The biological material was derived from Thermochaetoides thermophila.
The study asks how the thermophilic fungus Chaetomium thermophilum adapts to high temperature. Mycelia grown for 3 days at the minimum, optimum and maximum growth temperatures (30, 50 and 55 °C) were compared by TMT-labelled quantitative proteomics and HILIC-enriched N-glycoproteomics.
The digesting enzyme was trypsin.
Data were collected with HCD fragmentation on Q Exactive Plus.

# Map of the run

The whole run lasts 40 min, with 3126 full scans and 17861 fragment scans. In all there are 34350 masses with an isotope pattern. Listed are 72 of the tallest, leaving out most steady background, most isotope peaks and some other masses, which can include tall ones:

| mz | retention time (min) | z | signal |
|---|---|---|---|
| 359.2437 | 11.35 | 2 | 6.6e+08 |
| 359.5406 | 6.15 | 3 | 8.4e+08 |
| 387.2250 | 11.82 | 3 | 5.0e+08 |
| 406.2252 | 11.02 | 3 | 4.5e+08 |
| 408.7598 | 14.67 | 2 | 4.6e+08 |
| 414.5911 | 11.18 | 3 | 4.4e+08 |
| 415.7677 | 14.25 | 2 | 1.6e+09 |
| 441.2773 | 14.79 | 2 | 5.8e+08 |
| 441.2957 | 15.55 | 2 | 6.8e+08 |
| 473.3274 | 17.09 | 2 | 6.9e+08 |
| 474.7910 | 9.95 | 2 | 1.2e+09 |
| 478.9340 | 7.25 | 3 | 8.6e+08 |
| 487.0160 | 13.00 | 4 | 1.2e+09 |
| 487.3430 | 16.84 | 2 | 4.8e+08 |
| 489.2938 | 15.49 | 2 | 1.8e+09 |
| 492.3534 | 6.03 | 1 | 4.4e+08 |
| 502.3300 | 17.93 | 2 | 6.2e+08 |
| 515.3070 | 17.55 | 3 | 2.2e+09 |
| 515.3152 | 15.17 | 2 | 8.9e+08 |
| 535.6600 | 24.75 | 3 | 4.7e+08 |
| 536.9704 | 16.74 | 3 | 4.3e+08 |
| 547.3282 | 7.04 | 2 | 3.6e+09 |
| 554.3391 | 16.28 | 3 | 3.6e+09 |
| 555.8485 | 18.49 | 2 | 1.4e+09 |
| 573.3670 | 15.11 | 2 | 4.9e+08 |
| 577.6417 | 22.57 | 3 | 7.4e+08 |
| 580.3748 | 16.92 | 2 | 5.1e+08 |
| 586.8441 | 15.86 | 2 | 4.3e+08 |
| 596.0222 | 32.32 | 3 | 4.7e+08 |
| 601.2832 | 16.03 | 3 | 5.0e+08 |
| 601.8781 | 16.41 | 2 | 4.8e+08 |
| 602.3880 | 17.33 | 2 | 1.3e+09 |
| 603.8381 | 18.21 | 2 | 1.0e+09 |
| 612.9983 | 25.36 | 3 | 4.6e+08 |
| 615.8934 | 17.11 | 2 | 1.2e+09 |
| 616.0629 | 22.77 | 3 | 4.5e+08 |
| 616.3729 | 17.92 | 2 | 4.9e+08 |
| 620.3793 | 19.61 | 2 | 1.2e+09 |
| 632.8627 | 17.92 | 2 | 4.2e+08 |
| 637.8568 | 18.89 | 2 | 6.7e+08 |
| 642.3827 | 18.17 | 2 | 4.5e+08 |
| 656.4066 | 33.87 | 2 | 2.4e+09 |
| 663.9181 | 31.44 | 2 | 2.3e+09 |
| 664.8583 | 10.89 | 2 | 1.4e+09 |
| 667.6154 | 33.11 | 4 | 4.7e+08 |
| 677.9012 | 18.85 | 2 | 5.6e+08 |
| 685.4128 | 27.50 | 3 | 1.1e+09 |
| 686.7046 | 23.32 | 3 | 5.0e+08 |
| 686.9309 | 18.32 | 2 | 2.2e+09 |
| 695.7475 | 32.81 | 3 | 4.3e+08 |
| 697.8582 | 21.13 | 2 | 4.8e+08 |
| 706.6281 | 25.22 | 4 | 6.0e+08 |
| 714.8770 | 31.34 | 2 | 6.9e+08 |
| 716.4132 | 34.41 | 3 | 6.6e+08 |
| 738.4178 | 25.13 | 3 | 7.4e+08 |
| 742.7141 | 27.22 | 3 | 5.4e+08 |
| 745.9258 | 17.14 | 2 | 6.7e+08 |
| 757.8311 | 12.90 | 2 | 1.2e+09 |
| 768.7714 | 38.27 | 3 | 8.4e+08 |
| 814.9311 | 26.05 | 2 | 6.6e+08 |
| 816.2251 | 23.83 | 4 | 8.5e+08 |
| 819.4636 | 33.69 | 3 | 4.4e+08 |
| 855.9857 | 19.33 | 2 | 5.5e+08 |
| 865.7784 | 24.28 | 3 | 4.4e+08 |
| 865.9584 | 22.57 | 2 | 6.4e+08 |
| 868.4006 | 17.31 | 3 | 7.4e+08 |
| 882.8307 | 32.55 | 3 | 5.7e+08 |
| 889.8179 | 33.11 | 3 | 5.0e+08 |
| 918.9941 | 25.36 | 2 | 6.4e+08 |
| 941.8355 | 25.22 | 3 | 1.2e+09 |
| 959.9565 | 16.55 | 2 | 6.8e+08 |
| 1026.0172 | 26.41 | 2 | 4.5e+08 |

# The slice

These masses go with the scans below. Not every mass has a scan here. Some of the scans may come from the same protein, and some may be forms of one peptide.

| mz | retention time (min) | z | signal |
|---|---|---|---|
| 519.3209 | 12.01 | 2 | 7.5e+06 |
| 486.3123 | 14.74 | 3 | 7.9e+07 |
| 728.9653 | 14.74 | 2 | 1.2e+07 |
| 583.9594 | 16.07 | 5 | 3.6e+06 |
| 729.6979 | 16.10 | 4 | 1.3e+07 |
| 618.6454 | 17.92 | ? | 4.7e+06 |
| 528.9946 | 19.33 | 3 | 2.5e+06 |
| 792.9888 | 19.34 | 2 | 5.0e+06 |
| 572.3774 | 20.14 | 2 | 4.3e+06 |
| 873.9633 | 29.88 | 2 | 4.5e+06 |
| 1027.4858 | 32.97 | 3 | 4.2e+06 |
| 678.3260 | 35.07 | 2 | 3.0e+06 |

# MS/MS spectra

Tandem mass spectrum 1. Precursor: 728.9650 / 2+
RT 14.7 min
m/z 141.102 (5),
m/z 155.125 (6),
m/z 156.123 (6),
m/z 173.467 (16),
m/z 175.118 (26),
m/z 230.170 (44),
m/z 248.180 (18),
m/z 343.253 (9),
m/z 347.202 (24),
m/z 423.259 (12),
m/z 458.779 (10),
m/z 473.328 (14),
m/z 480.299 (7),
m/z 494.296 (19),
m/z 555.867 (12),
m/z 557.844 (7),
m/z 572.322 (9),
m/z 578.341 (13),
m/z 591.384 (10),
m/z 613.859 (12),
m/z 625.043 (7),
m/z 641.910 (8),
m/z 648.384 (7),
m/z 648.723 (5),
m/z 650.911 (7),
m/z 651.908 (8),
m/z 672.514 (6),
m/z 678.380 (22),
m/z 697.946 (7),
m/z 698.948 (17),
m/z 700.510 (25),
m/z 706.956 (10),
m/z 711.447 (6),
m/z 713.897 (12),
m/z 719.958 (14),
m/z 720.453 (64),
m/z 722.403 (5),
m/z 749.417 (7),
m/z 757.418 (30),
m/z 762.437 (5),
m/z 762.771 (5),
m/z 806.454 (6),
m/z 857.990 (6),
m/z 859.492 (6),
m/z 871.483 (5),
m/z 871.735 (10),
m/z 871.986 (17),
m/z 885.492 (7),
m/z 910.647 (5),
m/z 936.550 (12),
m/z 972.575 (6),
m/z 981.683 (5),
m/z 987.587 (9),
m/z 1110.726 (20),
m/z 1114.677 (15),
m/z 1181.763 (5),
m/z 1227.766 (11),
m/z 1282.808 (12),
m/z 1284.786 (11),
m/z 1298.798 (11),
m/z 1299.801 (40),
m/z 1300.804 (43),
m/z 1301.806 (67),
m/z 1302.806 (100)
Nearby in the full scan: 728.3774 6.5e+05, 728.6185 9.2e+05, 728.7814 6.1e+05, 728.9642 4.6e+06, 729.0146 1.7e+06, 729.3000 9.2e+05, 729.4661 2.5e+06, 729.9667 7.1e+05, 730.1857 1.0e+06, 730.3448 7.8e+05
Putative peptide: (tmt)-LK(tmt)PIAEATR (very strong, 99%)
From: Protein disulfide-isomerase (CTHT_0067360, G0SGS2, Chaetomium thermophilum)
What each peak is:
720.453 → parent-NH3²⁺
230.170 → whole tag
757.418 → y7
175.118 → y1
700.510 → b2
347.202 → y3
1110.726 → b6
1114.677 → y8
719.958 → parent-H2O²⁺
555.867 → b6²⁺
1282.808 → b8
591.384 → b7²⁺
343.253 → b1
641.910 → b8²⁺
557.844 → y8²⁺
672.514 → a2
1181.763 → b7
910.647 → b4
981.683 → b5

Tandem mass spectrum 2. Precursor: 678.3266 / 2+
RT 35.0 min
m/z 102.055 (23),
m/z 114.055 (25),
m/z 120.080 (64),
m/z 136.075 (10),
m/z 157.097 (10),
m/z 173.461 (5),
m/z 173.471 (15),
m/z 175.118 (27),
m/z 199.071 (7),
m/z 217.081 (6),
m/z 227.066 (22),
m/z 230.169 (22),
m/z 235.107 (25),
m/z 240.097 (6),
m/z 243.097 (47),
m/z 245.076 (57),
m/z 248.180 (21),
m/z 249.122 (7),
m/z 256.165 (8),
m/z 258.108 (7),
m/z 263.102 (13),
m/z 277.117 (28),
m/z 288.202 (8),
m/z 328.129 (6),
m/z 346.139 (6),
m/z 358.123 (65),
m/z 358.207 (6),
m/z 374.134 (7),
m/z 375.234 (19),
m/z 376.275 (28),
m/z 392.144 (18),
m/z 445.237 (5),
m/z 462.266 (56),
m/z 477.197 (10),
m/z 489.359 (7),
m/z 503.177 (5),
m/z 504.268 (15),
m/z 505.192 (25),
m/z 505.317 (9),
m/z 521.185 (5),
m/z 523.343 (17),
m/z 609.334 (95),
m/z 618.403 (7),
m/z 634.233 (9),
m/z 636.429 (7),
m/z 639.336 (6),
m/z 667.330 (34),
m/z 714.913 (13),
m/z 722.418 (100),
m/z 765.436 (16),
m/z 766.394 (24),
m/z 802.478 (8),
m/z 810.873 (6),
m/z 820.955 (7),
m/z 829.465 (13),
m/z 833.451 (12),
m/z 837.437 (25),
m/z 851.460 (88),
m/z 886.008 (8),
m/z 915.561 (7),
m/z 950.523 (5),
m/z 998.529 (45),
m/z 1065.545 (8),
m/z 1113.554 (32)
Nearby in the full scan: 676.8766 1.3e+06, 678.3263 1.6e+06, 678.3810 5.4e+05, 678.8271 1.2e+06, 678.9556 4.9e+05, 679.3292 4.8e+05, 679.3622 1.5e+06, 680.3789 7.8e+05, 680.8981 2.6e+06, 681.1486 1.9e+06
Putative peptide: (ac)-AEDFELFSSLR (very strong, 99%)
From: Putative 4-amino-4-deoxychorismate protein (CTHT_0062870, G0SE87, Chaetomium thermophilum)
What each peak is:
722.418 → y6
609.334 → y5
851.460 → y7
358.123 → b3
120.080 → immonium F
245.076 → internal-ED
462.266 → y4
243.097 → b2
998.529 → y8
1113.554 → y9
277.117 → internal-FE
175.118 → y1
114.055 → b1
235.107 → internal-FS
505.192 → b4
102.055 → immonium E
227.066 → internal-ED-H2O
375.234 → y3
392.144 → internal-EDF
263.102 → internal-DF
833.451 → y7-H2O
477.197 → a4
634.233 → b5
288.202 → y2
249.122 → internal-FE-CO
374.134 → internal-EDF-H2O
358.207 → y3-NH3
217.081 → internal-ED-CO
445.237 → y4-NH3
521.185 → internal-EDFE

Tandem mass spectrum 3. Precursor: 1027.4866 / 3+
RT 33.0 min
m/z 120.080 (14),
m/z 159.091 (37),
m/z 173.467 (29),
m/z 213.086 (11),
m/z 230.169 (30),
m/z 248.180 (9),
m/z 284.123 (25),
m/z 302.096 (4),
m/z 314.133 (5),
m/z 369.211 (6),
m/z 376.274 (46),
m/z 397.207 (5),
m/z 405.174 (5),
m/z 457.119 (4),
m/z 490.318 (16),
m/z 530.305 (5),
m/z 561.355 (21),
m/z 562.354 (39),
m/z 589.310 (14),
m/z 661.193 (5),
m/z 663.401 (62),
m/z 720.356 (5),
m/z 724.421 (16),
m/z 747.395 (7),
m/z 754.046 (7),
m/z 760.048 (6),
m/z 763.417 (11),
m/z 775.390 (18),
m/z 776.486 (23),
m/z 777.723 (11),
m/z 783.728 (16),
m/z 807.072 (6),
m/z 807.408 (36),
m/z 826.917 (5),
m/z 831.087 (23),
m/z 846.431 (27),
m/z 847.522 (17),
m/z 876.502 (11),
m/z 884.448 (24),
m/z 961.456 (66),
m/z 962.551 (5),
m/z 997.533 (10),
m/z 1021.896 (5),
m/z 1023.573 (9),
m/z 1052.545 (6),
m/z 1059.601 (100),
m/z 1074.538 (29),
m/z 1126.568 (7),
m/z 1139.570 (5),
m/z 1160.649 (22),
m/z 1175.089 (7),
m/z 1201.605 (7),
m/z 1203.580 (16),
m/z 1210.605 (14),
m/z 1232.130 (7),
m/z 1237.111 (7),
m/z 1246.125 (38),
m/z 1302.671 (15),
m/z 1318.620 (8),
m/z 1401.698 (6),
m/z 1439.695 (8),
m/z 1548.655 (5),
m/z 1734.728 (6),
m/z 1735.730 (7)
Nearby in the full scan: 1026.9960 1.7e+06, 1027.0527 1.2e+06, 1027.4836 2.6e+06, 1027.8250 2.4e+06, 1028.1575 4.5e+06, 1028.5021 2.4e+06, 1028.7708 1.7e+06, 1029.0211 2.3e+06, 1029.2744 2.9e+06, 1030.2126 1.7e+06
Putative peptide: (tmt)-GQSSWADIEDDDADWTPDAITWK(tmt) (very strong, 99%)
From: Uncharacterized protein (CTHT_0039320, G0S3Y5, Chaetomium thermophilum)
What each peak is:
1059.601 → y7
961.456 → b7
663.401 → y3
376.274 → y1
562.354 → y2
159.091 → immonium W
230.169 → whole tag
1074.538 → b8
846.431 → b6
284.123 → internal-PDA
776.486 → y4
1160.649 → y8
775.390 → b5
847.522 → y5
1203.580 → b9
589.310 → b4
213.086 → internal-PD
1318.620 → b10
747.395 → a5
1735.730 → b14 isotope
1734.728 → b14
962.551 → y6
530.305 → y7²⁺
1548.655 → b12
314.133 → internal-TPD
397.207 → internal-PDAI
302.096 → internal-DDA

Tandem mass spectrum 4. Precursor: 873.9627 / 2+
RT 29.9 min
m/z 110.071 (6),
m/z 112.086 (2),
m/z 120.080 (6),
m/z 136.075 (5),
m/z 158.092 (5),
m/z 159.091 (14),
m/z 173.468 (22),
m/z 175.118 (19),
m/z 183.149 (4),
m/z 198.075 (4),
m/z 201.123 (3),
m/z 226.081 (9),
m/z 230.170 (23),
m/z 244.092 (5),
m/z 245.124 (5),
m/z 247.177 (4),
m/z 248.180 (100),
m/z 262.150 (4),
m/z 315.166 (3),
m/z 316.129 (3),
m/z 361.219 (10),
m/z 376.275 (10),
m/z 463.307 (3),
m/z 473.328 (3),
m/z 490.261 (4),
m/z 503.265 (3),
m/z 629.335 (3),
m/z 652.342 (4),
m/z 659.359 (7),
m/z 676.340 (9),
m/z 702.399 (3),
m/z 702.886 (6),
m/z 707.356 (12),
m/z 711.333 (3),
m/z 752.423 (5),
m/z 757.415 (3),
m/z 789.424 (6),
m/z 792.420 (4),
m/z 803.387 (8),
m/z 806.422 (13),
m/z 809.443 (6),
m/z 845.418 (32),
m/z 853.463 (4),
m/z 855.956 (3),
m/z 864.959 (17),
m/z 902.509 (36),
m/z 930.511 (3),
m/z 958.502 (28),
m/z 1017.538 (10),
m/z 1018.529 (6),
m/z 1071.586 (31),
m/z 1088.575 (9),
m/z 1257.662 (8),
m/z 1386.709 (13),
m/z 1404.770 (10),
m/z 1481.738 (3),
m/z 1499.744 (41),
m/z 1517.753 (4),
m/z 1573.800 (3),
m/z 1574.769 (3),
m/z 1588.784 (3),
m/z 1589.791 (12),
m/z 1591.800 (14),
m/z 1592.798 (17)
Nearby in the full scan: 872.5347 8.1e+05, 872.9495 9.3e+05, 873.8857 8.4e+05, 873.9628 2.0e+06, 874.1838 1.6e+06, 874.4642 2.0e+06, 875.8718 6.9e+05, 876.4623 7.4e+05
Putative peptide: none found

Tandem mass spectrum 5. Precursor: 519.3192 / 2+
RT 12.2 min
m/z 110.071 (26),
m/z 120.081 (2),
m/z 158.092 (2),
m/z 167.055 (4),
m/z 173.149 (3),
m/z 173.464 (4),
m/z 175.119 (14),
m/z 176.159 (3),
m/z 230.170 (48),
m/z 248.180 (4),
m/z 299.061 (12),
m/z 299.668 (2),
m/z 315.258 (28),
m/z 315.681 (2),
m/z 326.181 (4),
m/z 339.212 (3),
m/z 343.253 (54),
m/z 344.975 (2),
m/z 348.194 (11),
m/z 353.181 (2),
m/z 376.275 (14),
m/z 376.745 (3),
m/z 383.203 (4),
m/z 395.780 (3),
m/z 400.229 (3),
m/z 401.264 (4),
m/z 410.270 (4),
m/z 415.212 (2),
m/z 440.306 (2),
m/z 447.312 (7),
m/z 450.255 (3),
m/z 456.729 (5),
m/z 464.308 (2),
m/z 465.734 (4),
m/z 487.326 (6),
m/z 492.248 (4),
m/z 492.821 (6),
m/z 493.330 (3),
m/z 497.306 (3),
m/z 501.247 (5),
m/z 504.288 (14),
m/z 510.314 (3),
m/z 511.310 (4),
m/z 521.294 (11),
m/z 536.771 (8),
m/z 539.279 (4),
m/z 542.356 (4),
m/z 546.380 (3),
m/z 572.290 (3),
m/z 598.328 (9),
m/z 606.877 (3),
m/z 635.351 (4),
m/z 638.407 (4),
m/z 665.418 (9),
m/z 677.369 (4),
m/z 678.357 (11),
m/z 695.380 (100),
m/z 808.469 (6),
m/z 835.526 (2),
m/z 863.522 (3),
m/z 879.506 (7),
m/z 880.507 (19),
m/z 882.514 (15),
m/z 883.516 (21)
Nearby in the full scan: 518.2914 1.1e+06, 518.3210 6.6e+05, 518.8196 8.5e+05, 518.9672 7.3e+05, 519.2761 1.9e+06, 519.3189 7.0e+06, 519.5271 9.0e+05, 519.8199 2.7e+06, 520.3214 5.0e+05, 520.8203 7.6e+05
Putative peptide: (tmt)-LPPTGPAR (strong, 90%)
From: Uncharacterized protein (CTHT_0039320, G0S3Y5, Chaetomium thermophilum)
What each peak is:
695.380 → y7
343.253 → b1
230.170 → whole tag
315.258 → a1
175.119 → y1
678.357 → y7-NH3
348.194 → y7²⁺
598.328 → y6
326.181 → y3-NH3
638.407 → b4
383.203 → y4-NH3
677.369 → y7-H2O
863.522 → b7
400.229 → y4
510.314 → parent-H2O²⁺
835.526 → a7
299.668 → y6²⁺
440.306 → b2
158.092 → y1-NH3
353.181 → internal-PPTG

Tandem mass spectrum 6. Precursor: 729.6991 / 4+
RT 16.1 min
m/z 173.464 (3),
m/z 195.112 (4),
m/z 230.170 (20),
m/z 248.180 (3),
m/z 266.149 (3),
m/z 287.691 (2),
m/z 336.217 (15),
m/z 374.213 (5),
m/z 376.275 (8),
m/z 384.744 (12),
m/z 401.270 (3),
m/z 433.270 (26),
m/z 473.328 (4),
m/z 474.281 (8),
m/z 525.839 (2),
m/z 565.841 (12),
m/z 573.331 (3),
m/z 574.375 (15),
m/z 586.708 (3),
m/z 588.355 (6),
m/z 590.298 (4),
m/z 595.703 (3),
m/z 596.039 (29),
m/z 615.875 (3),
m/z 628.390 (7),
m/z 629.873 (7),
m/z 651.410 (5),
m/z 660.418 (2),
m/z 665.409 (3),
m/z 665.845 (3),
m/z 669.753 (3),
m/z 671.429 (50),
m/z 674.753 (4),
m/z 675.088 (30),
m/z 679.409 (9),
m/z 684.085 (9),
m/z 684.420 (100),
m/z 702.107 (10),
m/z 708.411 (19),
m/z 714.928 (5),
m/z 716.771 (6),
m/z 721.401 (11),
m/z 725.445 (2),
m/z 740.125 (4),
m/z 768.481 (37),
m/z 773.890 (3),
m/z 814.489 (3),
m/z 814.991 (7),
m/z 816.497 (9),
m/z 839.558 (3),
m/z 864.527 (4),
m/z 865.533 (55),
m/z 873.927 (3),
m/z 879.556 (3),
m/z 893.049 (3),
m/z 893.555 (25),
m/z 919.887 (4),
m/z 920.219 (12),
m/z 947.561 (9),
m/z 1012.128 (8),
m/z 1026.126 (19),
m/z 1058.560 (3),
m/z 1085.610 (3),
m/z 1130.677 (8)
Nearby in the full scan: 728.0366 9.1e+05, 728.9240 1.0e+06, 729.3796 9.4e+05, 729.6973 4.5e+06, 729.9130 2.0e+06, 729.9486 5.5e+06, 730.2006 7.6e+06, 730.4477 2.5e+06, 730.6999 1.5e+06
Putative peptide: (tmt)-GSSEK(tmt)PTLVAK(tmt)PPAPPPPTK(tmt) (very strong, 99%)
From: Uncharacterized protein (CTHT_0039320, G0S3Y5, Chaetomium thermophilum)
What each peak is:
684.420 → b14³⁺
865.533 → y6
671.429 → y4
768.481 → y5
596.039 → b11³⁺
433.270 → y6²⁺
893.555 → b11²⁺
230.170 → whole tag
1026.126 → b14²⁺
336.217 → y4²⁺
574.375 → y3
565.841 → y9²⁺
384.744 → y5²⁺
947.561 → b5
679.409 → b9²⁺
1130.677 → y9
474.281 → b5²⁺
376.275 → y1
628.390 → b12³⁺
629.873 → b8²⁺
716.771 → b15³⁺
714.928 → b10²⁺
195.112 → internal-PP
590.298 → b4
839.558 → internal-PTLVAK(tmt)
573.331 → b7²⁺
266.149 → internal-PPA
287.691 → y3²⁺
725.445 → parent-NH3⁴⁺

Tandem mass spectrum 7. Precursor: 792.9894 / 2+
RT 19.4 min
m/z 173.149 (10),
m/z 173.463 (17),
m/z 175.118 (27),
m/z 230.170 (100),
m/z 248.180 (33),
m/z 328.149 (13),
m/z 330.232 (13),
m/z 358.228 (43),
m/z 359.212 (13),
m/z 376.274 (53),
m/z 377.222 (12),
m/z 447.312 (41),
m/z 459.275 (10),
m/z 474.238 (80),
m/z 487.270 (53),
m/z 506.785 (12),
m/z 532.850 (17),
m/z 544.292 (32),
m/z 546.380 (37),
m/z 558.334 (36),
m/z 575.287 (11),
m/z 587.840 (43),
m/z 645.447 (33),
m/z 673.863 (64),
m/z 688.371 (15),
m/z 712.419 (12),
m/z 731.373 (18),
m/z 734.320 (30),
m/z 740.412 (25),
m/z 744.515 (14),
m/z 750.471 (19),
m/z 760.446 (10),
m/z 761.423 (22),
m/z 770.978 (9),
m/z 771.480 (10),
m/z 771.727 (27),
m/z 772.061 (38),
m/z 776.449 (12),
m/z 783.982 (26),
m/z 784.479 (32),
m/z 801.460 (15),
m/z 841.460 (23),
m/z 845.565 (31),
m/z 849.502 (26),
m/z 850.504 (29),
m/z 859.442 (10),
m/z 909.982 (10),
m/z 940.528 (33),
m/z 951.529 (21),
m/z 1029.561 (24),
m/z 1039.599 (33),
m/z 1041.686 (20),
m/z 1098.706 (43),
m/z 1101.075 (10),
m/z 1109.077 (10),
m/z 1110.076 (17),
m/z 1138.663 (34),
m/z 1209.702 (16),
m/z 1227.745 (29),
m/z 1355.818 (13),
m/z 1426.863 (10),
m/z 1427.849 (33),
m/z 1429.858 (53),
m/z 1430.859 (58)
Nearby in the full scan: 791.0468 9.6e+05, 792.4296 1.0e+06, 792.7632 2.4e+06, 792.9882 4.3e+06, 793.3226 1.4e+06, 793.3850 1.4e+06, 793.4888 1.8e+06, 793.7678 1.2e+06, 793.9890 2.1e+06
Putative peptide: (tmt)-QEGPVTVVVAK(tmt) (very strong, 99%)
From: Protein disulfide-isomerase (CTHT_0067360, G0SGS2, Chaetomium thermophilum)
What each peak is:
230.170 → whole tag
376.274 → y1
487.270 → b2
358.228 → b1
1098.706 → y9
447.312 → y2
546.380 → y3
1138.663 → b9
1039.599 → b8
940.528 → b7
645.447 → y4
784.479 → parent-NH3²⁺
544.292 → b3
845.565 → y6
1227.745 → y10
783.982 → parent-H2O²⁺
740.412 → b5
841.460 → b6
1041.686 → y8
1209.702 → b10
744.515 → y5
330.232 → a1
712.419 → a5
459.275 → a2

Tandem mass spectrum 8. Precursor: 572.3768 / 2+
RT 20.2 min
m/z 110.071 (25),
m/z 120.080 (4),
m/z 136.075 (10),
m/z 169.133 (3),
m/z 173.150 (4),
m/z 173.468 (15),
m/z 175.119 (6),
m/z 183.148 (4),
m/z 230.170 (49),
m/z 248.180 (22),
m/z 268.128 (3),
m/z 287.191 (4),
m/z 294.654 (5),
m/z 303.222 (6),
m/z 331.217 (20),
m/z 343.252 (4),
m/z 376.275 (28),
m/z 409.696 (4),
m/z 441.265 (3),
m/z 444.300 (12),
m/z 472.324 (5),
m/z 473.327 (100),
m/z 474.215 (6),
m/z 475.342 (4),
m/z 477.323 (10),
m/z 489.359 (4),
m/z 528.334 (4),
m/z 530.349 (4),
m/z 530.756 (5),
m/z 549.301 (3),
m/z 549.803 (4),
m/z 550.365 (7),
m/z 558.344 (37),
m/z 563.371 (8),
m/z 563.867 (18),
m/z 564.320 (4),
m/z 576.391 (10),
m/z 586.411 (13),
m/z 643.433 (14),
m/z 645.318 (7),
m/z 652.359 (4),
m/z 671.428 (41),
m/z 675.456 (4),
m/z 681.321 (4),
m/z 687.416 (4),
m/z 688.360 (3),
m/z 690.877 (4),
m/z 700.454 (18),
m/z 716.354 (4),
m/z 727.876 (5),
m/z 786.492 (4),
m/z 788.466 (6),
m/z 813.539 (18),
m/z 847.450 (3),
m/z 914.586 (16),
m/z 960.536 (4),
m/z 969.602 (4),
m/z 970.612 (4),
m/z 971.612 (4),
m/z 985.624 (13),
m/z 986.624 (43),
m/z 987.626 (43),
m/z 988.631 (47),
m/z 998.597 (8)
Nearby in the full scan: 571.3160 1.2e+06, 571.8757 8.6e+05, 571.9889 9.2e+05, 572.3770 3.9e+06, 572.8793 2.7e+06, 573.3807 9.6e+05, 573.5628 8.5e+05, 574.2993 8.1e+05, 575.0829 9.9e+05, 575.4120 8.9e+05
Putative peptide: (tmt)-SAIGLPK(tmt) (weak, 55%) / something unlisted (weak, 45%)
From: Large ribosomal subunit protein uL30m (CTHT_0015940, G0S245, Chaetomium thermophilum), if the peptide is right
What each peak is:
473.327 → y2
230.170 → whole tag
671.428 → b5
558.344 → b4
376.275 → y1
563.867 → parent-NH3²⁺
643.433 → y4
586.411 → y3
563.371 → parent-H2O²⁺
530.349 → a4

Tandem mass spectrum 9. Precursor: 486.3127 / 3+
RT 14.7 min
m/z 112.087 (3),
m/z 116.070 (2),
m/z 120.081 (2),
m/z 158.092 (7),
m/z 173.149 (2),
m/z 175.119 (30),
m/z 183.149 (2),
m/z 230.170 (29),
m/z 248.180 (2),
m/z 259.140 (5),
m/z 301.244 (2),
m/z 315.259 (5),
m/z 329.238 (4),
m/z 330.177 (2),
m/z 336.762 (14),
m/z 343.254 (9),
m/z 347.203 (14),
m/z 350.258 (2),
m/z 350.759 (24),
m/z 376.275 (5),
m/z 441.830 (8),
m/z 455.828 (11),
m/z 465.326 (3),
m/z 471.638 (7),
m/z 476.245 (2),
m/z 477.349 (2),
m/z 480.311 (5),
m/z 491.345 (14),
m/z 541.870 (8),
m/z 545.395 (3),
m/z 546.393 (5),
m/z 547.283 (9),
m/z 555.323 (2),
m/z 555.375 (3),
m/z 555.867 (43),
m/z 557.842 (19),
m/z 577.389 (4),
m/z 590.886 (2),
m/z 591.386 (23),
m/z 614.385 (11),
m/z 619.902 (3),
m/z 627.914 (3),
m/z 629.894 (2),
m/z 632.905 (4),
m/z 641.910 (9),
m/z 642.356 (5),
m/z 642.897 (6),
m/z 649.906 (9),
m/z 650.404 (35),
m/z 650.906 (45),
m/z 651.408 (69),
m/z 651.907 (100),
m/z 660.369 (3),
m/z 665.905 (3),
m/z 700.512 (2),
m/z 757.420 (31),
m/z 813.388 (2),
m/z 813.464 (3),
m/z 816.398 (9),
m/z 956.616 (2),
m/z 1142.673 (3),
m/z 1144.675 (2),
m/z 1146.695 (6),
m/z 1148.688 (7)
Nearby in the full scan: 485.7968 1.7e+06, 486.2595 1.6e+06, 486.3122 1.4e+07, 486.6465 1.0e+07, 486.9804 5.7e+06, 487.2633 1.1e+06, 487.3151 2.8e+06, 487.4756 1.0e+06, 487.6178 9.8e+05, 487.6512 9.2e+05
Same neutral mass as scan 1, at another charge and at about the same time. Shared peaks include scan 1's b2, b6²⁺, b7²⁺, b8²⁺, y1, y3, y7 and y8²⁺.
Putative peptide: (tmt)-LK(tmt)PIAEATR (very strong, 99%)
From: Protein disulfide-isomerase (CTHT_0067360, G0SGS2, Chaetomium thermophilum)
What each peak is:
555.867 → b6²⁺
757.420 → y7
175.119 → y1
230.170 → whole tag
350.759 → b2²⁺
591.386 → b7²⁺
557.842 → y8²⁺
491.345 → b5²⁺
347.203 → y3
455.828 → b4²⁺
641.910 → b8²⁺
343.254 → b1
547.283 → y5
158.092 → y1-NH3
315.259 → a1
642.356 → y6-H2O
480.311 → parent-H2O³⁺
259.140 → y2-NH3
632.905 → b8-H2O²⁺
660.369 → y6
112.087 → immonium R-NH3
476.245 → y4
700.512 → b2
330.177 → y3-NH3

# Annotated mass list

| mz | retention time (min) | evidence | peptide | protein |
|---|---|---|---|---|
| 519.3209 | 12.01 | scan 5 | (tmt)-LPPTGPAR | Uncharacterized protein (G0S3Y5) |
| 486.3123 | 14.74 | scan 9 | (tmt)-LK(tmt)PIAEATR | Protein disulfide-isomerase (G0SGS2) |
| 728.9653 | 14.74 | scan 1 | (tmt)-LK(tmt)PIAEATR | Protein disulfide-isomerase (G0SGS2) |
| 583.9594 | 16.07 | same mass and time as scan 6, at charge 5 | (tmt)-GSSEK(tmt)PTLVAK(tmt)PPAPPPPTK(tmt) | Uncharacterized protein (G0S3Y5) |
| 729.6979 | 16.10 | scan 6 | (tmt)-GSSEK(tmt)PTLVAK(tmt)PPAPPPPTK(tmt) | Uncharacterized protein (G0S3Y5) |
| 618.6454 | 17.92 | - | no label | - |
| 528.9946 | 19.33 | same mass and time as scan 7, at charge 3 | (tmt)-QEGPVTVVVAK(tmt) | Protein disulfide-isomerase (G0SGS2) |
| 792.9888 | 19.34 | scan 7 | (tmt)-QEGPVTVVVAK(tmt) | Protein disulfide-isomerase (G0SGS2) |
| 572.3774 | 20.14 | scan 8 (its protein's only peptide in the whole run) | (tmt)-SAIGLPK(tmt) (uncertain) | Large ribosomal subunit protein uL30m (G0S245), if the peptide is right (rests on one peptide) |
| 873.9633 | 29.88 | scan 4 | no label | - |
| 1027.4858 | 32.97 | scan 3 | (tmt)-GQSSWADIEDDDADWTPDAITWK(tmt) | Uncharacterized protein (G0S3Y5) |
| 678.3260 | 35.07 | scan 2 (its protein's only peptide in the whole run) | (ac)-AEDFELFSSLR | Putative 4-amino-4-deoxychorismate protein (G0SE87) (rests on one peptide) |

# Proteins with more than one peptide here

- Scans 1, 7 and 9: 2 peptides of Protein disulfide-isomerase (CTHT_0067360, G0SGS2, Chaetomium thermophilum). These scans cover residues 266-274 and 353-363 of its 519 residues.
- Scans 3, 5 and 6: 3 peptides of Uncharacterized protein (CTHT_0039320, G0S3Y5, Chaetomium thermophilum). These scans cover residues 256-278, 328-347 and 1028-1035 of its 1262 residues.